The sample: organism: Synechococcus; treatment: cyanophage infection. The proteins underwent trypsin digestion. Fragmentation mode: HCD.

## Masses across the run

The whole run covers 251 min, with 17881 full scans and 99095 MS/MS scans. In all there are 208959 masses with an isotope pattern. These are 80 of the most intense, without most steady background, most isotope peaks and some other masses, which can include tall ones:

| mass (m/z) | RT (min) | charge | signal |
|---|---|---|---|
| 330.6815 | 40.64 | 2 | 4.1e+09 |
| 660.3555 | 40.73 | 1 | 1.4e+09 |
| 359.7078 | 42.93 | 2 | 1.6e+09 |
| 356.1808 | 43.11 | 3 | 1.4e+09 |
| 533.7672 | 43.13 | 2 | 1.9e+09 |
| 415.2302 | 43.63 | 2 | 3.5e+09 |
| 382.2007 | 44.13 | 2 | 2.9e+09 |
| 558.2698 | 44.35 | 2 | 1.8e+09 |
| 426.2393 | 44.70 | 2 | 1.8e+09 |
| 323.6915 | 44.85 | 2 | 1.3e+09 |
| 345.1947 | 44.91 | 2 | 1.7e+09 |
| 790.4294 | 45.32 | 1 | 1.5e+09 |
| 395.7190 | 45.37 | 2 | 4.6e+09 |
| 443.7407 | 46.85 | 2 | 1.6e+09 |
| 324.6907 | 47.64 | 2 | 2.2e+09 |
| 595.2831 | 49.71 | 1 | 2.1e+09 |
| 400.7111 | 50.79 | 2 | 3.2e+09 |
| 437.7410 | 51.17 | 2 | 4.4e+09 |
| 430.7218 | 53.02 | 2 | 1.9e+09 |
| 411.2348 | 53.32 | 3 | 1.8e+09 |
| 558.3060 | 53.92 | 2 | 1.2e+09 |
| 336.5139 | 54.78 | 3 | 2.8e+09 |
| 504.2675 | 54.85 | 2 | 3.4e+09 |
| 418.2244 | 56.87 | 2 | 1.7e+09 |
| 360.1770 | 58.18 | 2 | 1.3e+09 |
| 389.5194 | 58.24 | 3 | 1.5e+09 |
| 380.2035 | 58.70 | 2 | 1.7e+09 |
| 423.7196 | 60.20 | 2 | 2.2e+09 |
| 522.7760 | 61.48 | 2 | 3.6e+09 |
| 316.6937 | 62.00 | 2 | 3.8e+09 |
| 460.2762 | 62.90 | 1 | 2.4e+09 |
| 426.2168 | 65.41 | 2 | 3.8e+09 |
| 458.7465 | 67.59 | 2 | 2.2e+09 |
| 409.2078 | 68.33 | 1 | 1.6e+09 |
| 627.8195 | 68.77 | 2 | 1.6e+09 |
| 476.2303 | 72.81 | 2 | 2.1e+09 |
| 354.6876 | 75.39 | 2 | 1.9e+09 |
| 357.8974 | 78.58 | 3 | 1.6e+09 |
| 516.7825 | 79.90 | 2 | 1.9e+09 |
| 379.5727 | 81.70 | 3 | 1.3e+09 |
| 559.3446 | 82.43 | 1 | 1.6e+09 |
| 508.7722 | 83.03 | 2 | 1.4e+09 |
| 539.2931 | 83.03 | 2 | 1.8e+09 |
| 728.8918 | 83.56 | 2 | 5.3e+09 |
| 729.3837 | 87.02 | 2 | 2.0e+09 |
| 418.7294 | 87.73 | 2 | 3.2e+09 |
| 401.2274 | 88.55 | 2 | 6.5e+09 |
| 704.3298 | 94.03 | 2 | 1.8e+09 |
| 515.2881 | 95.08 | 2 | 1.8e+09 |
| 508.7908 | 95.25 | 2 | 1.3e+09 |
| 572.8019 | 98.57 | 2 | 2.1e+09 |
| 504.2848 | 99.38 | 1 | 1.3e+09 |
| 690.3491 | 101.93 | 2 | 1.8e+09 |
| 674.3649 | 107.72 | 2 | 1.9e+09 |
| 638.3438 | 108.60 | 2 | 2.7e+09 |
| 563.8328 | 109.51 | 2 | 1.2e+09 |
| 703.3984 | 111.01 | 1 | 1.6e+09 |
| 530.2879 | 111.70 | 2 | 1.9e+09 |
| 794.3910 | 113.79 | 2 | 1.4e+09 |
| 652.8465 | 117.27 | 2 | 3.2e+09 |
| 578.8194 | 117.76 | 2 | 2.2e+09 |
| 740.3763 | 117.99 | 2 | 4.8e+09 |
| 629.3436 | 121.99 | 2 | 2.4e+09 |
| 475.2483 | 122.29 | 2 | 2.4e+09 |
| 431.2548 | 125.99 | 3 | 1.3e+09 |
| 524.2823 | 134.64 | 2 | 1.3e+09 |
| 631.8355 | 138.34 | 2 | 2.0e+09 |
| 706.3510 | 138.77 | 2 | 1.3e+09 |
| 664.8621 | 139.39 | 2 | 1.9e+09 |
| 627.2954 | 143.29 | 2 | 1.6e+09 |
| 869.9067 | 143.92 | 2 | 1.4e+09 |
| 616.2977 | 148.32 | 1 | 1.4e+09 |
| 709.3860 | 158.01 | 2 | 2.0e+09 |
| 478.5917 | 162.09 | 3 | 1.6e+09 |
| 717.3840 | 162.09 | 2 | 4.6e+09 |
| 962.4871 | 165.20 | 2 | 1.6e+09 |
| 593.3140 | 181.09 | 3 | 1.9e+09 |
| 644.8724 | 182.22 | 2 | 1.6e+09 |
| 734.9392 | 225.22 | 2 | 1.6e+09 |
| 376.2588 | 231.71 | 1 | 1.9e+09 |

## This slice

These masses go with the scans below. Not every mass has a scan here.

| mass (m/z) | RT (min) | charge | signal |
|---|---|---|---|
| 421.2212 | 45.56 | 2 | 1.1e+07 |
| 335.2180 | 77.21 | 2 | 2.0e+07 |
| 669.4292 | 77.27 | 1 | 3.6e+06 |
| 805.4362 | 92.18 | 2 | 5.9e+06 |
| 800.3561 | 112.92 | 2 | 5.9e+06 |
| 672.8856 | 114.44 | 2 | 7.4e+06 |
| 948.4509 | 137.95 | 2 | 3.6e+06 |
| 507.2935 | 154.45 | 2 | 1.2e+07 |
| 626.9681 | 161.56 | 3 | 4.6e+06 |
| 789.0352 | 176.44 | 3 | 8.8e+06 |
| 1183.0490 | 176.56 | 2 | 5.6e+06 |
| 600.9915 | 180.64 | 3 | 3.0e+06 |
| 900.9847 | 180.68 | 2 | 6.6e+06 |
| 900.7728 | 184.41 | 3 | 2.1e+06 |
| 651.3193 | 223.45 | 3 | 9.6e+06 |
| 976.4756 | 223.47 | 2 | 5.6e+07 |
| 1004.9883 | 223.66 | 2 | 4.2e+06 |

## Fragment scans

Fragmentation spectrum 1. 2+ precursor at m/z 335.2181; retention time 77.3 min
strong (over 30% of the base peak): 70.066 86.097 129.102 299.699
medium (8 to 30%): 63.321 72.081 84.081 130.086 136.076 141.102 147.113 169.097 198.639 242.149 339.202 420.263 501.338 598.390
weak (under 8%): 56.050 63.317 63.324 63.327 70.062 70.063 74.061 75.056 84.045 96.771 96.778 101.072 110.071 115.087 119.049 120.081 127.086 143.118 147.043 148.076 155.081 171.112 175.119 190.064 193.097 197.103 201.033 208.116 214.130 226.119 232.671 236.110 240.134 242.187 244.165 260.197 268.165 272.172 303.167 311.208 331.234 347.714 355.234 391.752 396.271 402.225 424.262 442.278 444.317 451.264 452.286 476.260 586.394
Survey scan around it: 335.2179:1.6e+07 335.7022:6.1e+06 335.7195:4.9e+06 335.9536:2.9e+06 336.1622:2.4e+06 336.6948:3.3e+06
Suggested sequence: APGLAIK (confidence 99%)
Peak annotations:
imm P	70.066
imm K-17	84.081
imm L/I	86.097
int(PG-28)	127.086
y1-18	129.102
y1-17	130.086
a2	141.102
int(GL-28)	143.118
y1	147.113
int(PG)	155.081
b2	169.097
int(GL)	171.112
b3	226.119
int(GLA)	242.149
y2-18	242.187
y2	260.197
int(PGL)	268.165
y6^2+	299.699
a4	311.208
y3	331.234
b4	339.202
int(GLAI)	355.234
y4	444.317
int(PGLAI)	452.286
y5	501.338
y6	598.390

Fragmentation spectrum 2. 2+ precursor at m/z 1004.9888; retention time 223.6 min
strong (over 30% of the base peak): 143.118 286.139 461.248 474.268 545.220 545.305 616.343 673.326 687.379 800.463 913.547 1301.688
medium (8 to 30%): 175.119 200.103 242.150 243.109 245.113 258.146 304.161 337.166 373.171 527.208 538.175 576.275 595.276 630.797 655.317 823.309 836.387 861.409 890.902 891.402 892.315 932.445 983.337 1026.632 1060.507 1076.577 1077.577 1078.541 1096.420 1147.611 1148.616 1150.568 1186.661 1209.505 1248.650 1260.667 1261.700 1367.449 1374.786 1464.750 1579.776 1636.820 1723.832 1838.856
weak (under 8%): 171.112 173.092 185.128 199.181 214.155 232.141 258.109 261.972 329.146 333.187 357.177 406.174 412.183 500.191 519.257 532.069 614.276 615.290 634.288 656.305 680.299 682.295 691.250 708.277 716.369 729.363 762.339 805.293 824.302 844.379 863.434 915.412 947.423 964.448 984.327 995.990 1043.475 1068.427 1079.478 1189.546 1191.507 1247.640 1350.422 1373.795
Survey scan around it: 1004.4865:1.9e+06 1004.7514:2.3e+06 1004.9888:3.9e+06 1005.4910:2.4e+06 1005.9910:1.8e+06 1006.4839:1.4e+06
Suggested sequence: [+57.0215]-LDSGDYDC[+57.0215]LILAAAGLER (confidence 80%)
Peak annotations:
a1	143.118
b1	171.112
y1	175.119
int(LA)	185.128
int(AAG)	200.103
int(AGL)	242.150
a2	258.146
b2	286.139
y2	304.161
b3	373.171
b4-18	412.183
y4	474.268
b5-18	527.208
b5	545.220
y5	545.305
y6	616.343
y7	687.379
b6	708.277
y8	800.463
b7-18	805.293
b7	823.309
y9	913.547
b8	983.337
y10	1026.632
a9	1068.427
b9	1096.420
y11	1186.661
b10-18	1191.507
b10	1209.505
y12	1301.688
y13	1464.750
y14	1579.776
y16	1723.832
y17	1838.856

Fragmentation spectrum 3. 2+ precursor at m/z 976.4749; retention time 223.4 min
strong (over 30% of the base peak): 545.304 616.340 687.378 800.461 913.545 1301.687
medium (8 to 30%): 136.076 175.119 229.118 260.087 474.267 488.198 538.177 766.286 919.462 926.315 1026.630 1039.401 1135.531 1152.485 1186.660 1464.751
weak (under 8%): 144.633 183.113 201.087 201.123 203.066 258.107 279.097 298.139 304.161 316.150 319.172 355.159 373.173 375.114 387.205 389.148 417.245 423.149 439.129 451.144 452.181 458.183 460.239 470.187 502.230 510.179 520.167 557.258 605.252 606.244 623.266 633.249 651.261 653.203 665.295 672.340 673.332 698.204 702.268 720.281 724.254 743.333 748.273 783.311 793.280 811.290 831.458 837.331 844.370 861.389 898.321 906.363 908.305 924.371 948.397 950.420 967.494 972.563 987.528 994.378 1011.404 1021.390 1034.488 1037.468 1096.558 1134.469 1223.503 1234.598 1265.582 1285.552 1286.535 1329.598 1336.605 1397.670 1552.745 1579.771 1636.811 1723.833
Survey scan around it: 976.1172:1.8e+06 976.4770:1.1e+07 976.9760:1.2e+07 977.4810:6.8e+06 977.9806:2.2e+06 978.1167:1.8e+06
Suggested sequence: LDSGDYDC[+57.0215]LILAAAGLER (confidence 99%)
Peak annotations:
imm Y	136.076
y1	175.119
a2	201.123
int(DS)	203.066
b2	229.118
int(DSG)	260.087
int(DY)	279.097
b3-18	298.139
y2	304.161
b3	316.150
b4-18	355.159
b4	373.173
int(DSGD)	375.114
int(C[+57.0215]LI)	387.205
int(DC[+57.0215]L)	389.148
y3	417.245
int(SGDY)	423.149
int(YDC[+57.0215])	439.129
int(GDYD)	451.144
b5-18	470.187
y4	474.267
b5	488.198
int(DC[+57.0215]LI)	502.230
y5	545.304
y6	616.340
a6	623.266
b6-18	633.249
b6	651.261
y7	687.378
b7-18	748.273
b7	766.286
y8	800.461
a8	898.321
b8-18	908.305
y9	913.545
b8	926.315
a9	1011.404
b9-18	1021.390
y10	1026.630
b9	1039.401
b10-18	1134.469
b10	1152.485
y11	1186.660
y12	1301.687
b12	1336.605
y13	1464.751
y14	1579.771
y15	1636.811
y16	1723.833

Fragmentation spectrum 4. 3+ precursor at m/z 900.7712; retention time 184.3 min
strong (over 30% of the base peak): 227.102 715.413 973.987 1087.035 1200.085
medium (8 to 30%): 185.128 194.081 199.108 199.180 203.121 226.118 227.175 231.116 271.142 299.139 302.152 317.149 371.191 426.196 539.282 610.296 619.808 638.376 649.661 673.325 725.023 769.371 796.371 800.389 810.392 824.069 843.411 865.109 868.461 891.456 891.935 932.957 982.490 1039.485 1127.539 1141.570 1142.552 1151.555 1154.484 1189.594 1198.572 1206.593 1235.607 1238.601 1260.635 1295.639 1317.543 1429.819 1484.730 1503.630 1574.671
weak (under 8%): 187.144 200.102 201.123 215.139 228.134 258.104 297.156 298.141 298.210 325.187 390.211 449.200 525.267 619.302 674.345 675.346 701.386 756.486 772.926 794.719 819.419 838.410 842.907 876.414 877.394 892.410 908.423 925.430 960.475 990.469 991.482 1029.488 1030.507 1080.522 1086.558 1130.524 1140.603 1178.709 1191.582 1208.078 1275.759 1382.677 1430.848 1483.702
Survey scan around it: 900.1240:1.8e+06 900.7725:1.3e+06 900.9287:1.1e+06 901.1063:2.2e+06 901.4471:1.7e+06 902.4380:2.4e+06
Suggested sequence: VMAPEPEPMVELEREPSALEAYGR (confidence 90%)
Peak annotations:
a2	203.121
b2	231.116
y5^2+	298.141
b3	302.152
y7^2+	390.211
b14-17^2+	796.371
y21^3+	800.389
y14^2+	810.392
y22^3+	824.069
y17^2+	973.987
y18-18^2+	1029.488
y19^2+	1087.035
y20-18^2+	1142.552
y20^2+	1151.555
y21-17^2+	1191.582
y21^2+	1200.085
y22^2+	1235.607

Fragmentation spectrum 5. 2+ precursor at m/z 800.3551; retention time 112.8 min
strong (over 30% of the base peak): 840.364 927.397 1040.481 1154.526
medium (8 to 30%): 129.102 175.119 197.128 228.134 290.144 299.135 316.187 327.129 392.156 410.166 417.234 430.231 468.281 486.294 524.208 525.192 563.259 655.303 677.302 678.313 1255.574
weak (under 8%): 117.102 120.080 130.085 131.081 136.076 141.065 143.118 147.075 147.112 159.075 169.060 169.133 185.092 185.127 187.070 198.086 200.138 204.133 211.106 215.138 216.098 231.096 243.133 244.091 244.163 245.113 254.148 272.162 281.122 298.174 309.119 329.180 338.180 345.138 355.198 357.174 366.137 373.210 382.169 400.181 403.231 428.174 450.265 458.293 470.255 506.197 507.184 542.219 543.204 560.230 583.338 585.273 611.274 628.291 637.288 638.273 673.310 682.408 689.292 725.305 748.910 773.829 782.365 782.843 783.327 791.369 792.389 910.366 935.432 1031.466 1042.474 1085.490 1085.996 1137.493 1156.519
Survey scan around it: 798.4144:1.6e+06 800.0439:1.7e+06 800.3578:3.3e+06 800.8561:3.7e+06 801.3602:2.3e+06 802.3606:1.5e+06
Suggested sequence: EGGTTNLSYNC[+57.0215]LDR (confidence 99%)
Peak annotations:
imm Y	136.076
a2	159.075
b2-18	169.060
y1	175.119
b2	187.070
int(NL-28)	200.138
a3	216.098
int(NL)	228.134
b3	244.091
y2	290.144
b4-18	327.129
int(TNL)	329.180
b4	345.138
y3	403.231
b5-18	428.174
int(TTNL)	430.231
b6-18	542.219
b6-17	543.204
b6	560.230
y4	563.259
y10^2+	628.291
b7-18	655.303
b7	673.310
y5	677.302
y6	840.364
y7-17	910.366
y7	927.397
y8	1040.481
y9-17	1137.493
y9	1154.526
y10	1255.574

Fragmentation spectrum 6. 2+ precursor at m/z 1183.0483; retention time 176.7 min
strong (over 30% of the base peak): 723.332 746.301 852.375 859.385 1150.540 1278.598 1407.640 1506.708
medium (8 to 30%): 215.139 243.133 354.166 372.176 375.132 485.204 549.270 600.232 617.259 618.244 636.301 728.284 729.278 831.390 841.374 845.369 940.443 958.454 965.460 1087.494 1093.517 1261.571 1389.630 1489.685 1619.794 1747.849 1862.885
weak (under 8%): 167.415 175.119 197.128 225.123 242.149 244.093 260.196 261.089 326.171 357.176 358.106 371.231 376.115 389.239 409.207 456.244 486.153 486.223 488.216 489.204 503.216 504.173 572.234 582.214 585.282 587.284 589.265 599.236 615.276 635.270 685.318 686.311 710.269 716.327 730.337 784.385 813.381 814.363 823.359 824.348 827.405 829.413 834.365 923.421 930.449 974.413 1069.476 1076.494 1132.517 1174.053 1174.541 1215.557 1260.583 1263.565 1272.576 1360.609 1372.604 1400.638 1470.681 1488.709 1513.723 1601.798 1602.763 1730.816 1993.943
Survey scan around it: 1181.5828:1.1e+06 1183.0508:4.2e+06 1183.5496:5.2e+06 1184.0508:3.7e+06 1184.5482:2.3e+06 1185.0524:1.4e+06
Suggested sequence: ELEMDQIVEQGQLESSC[+57.0215]EIK (confidence 99%)
Peak annotations:
a2	215.139
b2-18	225.123
int(QI)	242.149
b2	243.133
int(DQ)	244.093
y2	260.196
int(EM)	261.089
b3-18	354.166
int(DQI)	357.176
int(EMD-18)	358.106
y3-18	371.231
b3	372.176
int(MDQ)	375.132
int(EMD)	376.115
y3	389.239
int(DQIV)	456.244
b4-18	485.204
int(MDQI)	488.216
int(LEMD)	489.204
b4	503.216
int(EMDQ)	504.173
y4	549.270
b5-18	600.232
b5	618.244
y5	636.301
y6	723.332
b6-18	728.284
b6-17	729.278
b6	746.301
a7	831.390
y7-18	834.365
b7-18	841.374
y7	852.375
b7	859.385
y16-17^2+	923.421
b8-18	940.443
b8	958.454
y8	965.460
b9-18	1069.476
y9-17	1076.494
b9	1087.494
y9	1093.517
y10	1150.540
parent-17^2+	1174.541
b10	1215.557
y11-18	1260.583
y11-17	1261.571
b11	1272.576
y11	1278.598
y12-18	1389.630
b12	1400.638
y12	1407.640
y13-18	1488.709
y13-17	1489.685
y13	1506.708
b13	1513.723
y14-17	1602.763
y14	1619.794
y15-17	1730.816
y15	1747.849
y16	1862.885

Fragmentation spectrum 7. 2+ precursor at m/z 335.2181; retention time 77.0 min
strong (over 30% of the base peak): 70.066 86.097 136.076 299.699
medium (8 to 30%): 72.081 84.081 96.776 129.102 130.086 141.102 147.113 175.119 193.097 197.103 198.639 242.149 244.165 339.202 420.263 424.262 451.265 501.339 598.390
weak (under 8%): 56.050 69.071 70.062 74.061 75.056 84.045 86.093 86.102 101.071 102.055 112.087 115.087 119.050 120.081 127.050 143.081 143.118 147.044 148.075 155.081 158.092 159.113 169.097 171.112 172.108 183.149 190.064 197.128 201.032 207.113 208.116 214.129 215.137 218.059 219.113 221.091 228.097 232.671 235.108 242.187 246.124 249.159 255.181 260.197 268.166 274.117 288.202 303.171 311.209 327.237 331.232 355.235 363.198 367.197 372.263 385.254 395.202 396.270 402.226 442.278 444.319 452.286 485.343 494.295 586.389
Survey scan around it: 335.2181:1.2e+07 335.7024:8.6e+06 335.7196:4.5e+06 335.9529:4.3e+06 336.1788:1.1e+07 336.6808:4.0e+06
Same precursor as scan 1 and at about the same time. The peaks in common include that scan's b4, y1, y2, y3, y4, y5, y6 and y6^2+.
Suggested sequence: APGLAIK (confidence 99%)
Peak annotations:
imm P	70.066
imm K-17	84.081
imm L/I	86.097
y1-18	129.102
y1-17	130.086
a2	141.102
int(GL-28)	143.118
y1	147.113
int(PG)	155.081
b2	169.097
int(GL)	171.112
int(GLA)	242.149
y2-18	242.187
y2	260.197
int(PGL)	268.166
y6^2+	299.699
a4	311.209
y3	331.232
b4	339.202
int(GLAI)	355.235
y4	444.319
int(PGLAI)	452.286
y5	501.339
y6	598.390

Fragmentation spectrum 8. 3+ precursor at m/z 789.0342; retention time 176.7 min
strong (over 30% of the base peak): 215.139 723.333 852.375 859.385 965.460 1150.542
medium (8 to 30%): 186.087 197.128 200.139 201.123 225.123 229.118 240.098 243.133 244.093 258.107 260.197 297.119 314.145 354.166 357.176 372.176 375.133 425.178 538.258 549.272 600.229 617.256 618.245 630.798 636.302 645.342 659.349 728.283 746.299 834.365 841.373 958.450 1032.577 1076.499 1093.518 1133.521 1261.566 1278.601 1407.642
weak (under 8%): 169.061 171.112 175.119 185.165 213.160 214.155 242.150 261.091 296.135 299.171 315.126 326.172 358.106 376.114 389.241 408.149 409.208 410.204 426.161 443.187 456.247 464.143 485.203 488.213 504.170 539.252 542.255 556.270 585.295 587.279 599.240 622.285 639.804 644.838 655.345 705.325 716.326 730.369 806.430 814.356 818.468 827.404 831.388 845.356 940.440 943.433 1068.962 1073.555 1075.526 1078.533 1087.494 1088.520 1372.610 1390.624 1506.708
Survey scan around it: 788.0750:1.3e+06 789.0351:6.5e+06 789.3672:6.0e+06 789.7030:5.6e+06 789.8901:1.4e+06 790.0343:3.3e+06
Same neutral mass as scan 6, in a different charge state and at about the same time. Shared peaks include scan 6's y6, y7, y8, y9, y10, y11, y12 and y13.
Suggested sequence: ELEMDQIVEQGQLESSC[+57.0215]EIK (confidence 99%)
Peak annotations:
int(IV-28)	185.165
int(QG)	186.087
int(VE-28)	201.123
int(IV)	213.160
int(QI-28)	214.155
a2	215.139
b2-18	225.123
int(VE)	229.118
int(EQ-18)	240.098
int(QI)	242.150
b2	243.133
int(DQ)	244.093
int(EQ)	258.107
y2	260.197
int(EM)	261.091
int(GQL)	299.171
int(QGQ)	314.145
b3-18	354.166
int(DQI)	357.176
int(EMD-18)	358.106
b3	372.176
int(MDQ)	375.133
int(EMD)	376.114
y3	389.241
int(EQGQ)	443.187
int(DQIV)	456.247
int(ESSC[+57.0215])	464.143
b4-18	485.203
y9-18^2+	538.258
y4	549.272
b5-18	600.229
b5	618.245
y11-18^2+	630.798
y5	636.302
y11^2+	639.804
y6-18	705.325
y6	723.333
b6	746.299
a7	831.388
y7-18	834.365
b7-18	841.373
y7	852.375
b7	859.385
b8-18	940.440
b8	958.450
y8	965.460
y9-17	1076.499
b9	1087.494
y9	1093.518
y10-17	1133.521
y10	1150.542
y11-17	1261.566
y11	1278.601
y12-17	1390.624
y12	1407.642
y13	1506.708

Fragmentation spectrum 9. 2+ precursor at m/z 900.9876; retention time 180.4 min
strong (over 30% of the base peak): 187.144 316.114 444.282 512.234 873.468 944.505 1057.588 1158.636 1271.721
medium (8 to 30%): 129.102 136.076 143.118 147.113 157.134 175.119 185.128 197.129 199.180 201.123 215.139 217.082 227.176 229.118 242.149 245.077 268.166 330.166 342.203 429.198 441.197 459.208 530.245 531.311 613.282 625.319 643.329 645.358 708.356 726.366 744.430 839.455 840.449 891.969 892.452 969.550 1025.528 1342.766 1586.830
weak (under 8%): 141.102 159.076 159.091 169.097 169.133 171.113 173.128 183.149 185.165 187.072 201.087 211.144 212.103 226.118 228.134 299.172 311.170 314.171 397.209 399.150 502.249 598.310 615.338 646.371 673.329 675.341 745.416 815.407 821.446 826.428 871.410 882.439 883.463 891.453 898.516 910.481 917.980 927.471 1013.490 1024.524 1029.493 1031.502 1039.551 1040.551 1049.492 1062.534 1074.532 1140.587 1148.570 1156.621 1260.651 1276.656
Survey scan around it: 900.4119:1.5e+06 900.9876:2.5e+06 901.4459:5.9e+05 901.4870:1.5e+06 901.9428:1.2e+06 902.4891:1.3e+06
Suggested sequence: TLDEALTLAEVNSPSLK (confidence 99%)
Peak annotations:
y1-18	129.102
y1	147.113
int(AL-28)	157.134
int(SL-28)	173.128
int(AL)	185.128
a2	187.144
b2-18	197.129
int(EA)	201.087
int(SL)	201.123
b2	215.139
int(DE-28)	217.082
int(LD)	229.118
int(DE)	245.077
int(EAL)	314.171
int(DEA)	316.114
b3	330.166
int(LDEA)	429.198
b4-18	441.197
y4	444.282
b4	459.208
a5	502.249
b5-18	512.234
b5	530.245
y5	531.311
a6	615.338
b6-18	625.319
b6	643.329
y6	645.358
b7-18	726.366
y7	744.430
b8-18	839.455
y8	873.468
b9-18	910.481
y9-17	927.471
y9	944.505
y10	1057.588
y11	1158.636
y12	1271.721
y13	1342.766
y15	1586.830

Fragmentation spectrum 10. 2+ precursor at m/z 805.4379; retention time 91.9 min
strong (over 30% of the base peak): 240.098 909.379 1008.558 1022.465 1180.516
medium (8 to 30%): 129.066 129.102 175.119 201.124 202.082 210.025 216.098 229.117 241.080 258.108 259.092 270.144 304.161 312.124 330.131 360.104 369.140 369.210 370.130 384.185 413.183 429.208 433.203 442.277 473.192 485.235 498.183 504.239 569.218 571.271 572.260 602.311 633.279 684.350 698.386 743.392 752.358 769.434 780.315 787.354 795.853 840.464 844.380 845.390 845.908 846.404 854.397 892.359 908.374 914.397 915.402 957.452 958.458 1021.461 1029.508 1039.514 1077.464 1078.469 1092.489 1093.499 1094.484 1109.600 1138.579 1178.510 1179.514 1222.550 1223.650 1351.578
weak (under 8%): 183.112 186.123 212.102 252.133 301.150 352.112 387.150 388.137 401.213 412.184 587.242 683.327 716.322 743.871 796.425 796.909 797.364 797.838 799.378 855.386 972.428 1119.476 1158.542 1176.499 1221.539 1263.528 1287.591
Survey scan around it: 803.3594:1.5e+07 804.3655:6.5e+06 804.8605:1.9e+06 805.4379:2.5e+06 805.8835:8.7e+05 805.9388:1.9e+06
Suggested sequence: VTSVNTPAAANAAPVAR (confidence 99%)
Peak annotations:
y1	175.119
b2-18	183.112
b2	201.124
b3-18	270.144
b4-18	369.210
y4	442.277
b6	602.311
y7	698.386
y8	769.434
parent-18^2+	796.425
parent-17^2+	796.909
y9	840.464
y11	1008.558
y12	1109.600
y13	1223.650

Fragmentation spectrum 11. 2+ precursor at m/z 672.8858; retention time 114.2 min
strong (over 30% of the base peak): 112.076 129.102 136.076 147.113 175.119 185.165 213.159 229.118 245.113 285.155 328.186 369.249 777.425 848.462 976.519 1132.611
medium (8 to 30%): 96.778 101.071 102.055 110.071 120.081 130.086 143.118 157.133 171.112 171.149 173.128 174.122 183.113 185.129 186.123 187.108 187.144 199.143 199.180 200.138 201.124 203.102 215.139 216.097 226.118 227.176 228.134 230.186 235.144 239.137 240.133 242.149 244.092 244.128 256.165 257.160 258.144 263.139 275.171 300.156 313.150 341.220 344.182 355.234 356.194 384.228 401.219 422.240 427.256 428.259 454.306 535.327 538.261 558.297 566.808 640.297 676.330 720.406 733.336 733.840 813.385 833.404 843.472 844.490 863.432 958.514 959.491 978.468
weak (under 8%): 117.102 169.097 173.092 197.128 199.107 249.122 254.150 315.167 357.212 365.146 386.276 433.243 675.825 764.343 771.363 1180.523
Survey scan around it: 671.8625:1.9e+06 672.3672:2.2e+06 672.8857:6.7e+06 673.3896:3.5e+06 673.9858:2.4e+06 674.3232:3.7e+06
Suggested sequence: IVK[+27.9949]QAGGQLFQK (confidence 90%)
Peak annotations:
imm Q	101.071
imm F	120.081
y1-18	129.102
y1-17	130.086
y1	147.113
a2	185.165
b2	213.159
y2-18	257.160
y2-17	258.144
y2	275.171
int(K[+27.9949]QA)	356.194
b3	369.249
y3	422.240
y4	535.327
y10-17^2+	558.297
y10^2+	566.808
y6	720.406
y7	777.425
y8	848.462
y9-17	959.491
y9	976.519
y10	1132.611

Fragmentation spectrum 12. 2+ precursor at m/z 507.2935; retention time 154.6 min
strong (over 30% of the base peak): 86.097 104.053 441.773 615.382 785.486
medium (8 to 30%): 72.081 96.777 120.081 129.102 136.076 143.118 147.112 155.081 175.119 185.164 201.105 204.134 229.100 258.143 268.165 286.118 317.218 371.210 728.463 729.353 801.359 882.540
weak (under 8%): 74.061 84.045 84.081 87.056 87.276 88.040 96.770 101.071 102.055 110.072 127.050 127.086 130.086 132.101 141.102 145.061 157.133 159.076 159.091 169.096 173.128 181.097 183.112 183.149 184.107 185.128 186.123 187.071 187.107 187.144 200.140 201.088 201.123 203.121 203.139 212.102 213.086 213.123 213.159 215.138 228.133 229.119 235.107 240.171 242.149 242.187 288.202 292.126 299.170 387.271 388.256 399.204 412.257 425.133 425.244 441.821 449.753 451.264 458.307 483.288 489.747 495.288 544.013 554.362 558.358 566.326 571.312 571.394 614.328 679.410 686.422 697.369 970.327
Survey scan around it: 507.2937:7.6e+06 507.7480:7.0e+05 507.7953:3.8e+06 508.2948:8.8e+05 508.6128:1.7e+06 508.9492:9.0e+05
Suggested sequence: no confident match

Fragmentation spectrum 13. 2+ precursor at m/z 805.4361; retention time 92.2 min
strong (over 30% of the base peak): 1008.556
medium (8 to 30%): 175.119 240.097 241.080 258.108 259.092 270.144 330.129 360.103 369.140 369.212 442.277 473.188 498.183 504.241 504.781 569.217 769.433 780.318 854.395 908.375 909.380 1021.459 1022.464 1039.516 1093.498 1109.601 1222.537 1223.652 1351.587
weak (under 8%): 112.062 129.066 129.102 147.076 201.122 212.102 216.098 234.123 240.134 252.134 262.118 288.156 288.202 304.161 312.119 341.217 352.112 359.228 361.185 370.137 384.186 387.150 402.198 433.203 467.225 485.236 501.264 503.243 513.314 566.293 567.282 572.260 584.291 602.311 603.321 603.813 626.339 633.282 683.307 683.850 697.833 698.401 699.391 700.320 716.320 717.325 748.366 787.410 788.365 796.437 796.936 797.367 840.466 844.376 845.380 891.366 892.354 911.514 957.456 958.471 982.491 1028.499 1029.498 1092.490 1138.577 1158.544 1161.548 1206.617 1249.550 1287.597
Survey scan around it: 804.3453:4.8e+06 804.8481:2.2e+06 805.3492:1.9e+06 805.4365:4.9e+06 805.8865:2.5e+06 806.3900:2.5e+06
Same precursor as scan 10 and at about the same time. The peaks in common include that scan's y1, y4, y7, y8, y9, y11, y12 and y13.
Suggested sequence: VTSVNTPAAANAAPVAR (confidence 99%)
Peak annotations:
y1	175.119
b2	201.122
int(PAA)	240.134
b3-18	270.144
b3	288.156
b4-18	369.212
int(NTPA)	384.186
int(TSVN)	402.198
y4	442.277
b5	501.264
y11^2+	504.781
y5	513.314
b6	602.311
y13-18^2+	603.321
y13-17^2+	603.813
y7	698.401
y8	769.433
parent-18^2+	796.437
parent-17^2+	796.936
y9	840.466
y10	911.514
y11	1008.556
y12	1109.601
y13-17	1206.617
y13	1223.652

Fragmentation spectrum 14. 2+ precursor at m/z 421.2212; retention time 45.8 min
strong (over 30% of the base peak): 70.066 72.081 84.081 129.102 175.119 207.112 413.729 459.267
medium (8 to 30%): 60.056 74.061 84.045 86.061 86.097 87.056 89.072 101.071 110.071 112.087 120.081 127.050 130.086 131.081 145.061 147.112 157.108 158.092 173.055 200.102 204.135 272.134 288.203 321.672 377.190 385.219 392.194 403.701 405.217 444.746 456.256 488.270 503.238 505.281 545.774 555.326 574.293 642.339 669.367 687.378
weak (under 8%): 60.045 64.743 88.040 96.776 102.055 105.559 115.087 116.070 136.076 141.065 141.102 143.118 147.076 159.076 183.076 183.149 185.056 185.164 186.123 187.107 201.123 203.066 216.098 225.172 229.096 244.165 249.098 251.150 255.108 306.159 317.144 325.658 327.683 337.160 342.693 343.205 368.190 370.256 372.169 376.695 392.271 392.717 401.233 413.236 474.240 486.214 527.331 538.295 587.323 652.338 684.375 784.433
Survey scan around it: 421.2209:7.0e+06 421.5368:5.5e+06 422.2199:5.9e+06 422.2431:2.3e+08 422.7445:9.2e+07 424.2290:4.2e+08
Suggested sequence: AQHLGMGK (confidence 90%)
Peak annotations:
imm Q-17	84.045
imm K-17	84.081
imm L/I	86.097
imm Q	101.071
imm H	110.071
y1-18	129.102
y1-17	130.086
y1	147.112
b2-17	183.076
y2-18	186.123
y2-17	187.107
b2	200.102
y2	204.135
y6^2+	321.672
b3	337.160
y7-17^2+	377.190
y4	392.194
y5	505.281
y6	642.339

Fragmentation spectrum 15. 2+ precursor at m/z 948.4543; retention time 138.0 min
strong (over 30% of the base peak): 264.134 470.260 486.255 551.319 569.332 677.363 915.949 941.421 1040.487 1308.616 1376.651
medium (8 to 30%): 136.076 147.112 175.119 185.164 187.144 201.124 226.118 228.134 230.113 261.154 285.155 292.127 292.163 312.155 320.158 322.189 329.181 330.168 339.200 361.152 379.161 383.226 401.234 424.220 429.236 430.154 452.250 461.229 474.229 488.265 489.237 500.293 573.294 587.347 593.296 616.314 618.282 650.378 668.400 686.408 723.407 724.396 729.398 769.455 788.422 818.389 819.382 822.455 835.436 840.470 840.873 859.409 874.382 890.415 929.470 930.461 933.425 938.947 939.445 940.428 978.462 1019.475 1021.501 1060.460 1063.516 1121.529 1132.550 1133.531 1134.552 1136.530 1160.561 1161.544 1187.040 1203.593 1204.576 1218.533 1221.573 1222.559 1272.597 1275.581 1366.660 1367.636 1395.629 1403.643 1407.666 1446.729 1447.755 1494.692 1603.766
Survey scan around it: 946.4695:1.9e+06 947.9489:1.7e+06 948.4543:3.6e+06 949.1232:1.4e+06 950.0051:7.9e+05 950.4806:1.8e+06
Suggested sequence: TLNM[+15.9949]FGGHWGTPGVYNK as its M+1 isotope (confidence 99%)
Peak annotations:
imm Y	136.076
y1	147.112
a2	187.144
y2	261.154
b3-17	312.155
b3	329.181
y3	424.220
y6	677.363
y8-17	818.389
y8	835.436
y15^2+	840.873
b8	874.382
parent-64^2+	915.949
parent-18^2+	938.947
parent-17^2+	939.445
y9	1021.501
b9	1060.460
b11	1218.533
y12	1272.597
b14-64	1407.666

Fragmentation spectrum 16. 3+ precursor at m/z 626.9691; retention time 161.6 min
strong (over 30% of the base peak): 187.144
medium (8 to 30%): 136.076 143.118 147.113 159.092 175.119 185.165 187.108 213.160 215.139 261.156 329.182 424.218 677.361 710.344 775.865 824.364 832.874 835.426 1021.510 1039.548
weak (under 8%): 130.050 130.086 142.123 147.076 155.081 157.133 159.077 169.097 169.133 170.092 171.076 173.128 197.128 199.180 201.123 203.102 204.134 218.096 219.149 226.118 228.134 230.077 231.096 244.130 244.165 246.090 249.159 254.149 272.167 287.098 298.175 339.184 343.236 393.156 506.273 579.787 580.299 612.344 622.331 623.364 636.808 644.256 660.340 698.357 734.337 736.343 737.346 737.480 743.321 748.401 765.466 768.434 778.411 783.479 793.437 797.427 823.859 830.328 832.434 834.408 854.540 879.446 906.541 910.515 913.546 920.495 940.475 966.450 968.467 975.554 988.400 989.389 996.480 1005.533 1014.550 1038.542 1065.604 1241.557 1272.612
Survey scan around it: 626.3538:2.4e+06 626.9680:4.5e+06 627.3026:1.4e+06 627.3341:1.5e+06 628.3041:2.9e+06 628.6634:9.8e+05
Suggested sequence: TLNMFGGHWGTPGVYNK (confidence 99%)
Peak annotations:
y1-17	130.086
imm Y	136.076
y1	147.113
int(PG)	155.081
int(GT)	159.077
imm W	159.092
a2	187.144
b2-18	197.128
b2	215.139
int(NM-28)	218.096
int(LN)	228.134
y2-17	244.130
int(NM)	246.090
int(PGV)	254.149
y2	261.156
b3	329.182
y6^2+	339.184
int(NMF)	393.156
y3	424.218
y10^2+	579.787
y12^2+	636.808
y6-17	660.340
y6	677.361
y13^2+	710.344
y14^2+	775.865
y7	778.411
y15-17^2+	824.364
y8	835.426
y9	1021.510
y12	1272.612

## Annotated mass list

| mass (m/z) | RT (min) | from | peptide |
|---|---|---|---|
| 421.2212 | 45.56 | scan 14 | AQHLGMGK |
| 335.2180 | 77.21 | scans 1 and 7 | APGLAIK |
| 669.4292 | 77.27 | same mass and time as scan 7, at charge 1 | APGLAIK |
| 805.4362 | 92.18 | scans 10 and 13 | VTSVNTPAAANAAPVAR |
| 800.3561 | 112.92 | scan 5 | EGGTTNLSYNC[+57.0215]LDR |
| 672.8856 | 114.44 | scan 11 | IVK[+27.9949]QAGGQLFQK |
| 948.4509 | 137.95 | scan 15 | TLNM[+15.9949]FGGHWGTPGVYNK as its M+1 isotope |
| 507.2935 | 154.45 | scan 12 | unassigned |
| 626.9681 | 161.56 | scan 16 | TLNMFGGHWGTPGVYNK |
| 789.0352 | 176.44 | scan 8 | ELEMDQIVEQGQLESSC[+57.0215]EIK |
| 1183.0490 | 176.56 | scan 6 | ELEMDQIVEQGQLESSC[+57.0215]EIK |
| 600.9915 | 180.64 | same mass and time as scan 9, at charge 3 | TLDEALTLAEVNSPSLK |
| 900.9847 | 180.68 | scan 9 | TLDEALTLAEVNSPSLK |
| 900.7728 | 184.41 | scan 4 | VMAPEPEPMVELEREPSALEAYGR |
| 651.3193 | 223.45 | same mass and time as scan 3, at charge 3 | LDSGDYDC[+57.0215]LILAAAGLER |
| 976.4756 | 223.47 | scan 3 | LDSGDYDC[+57.0215]LILAAAGLER |
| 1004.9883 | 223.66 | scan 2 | [+57.0215]-LDSGDYDC[+57.0215]LILAAAGLER (uncertain) |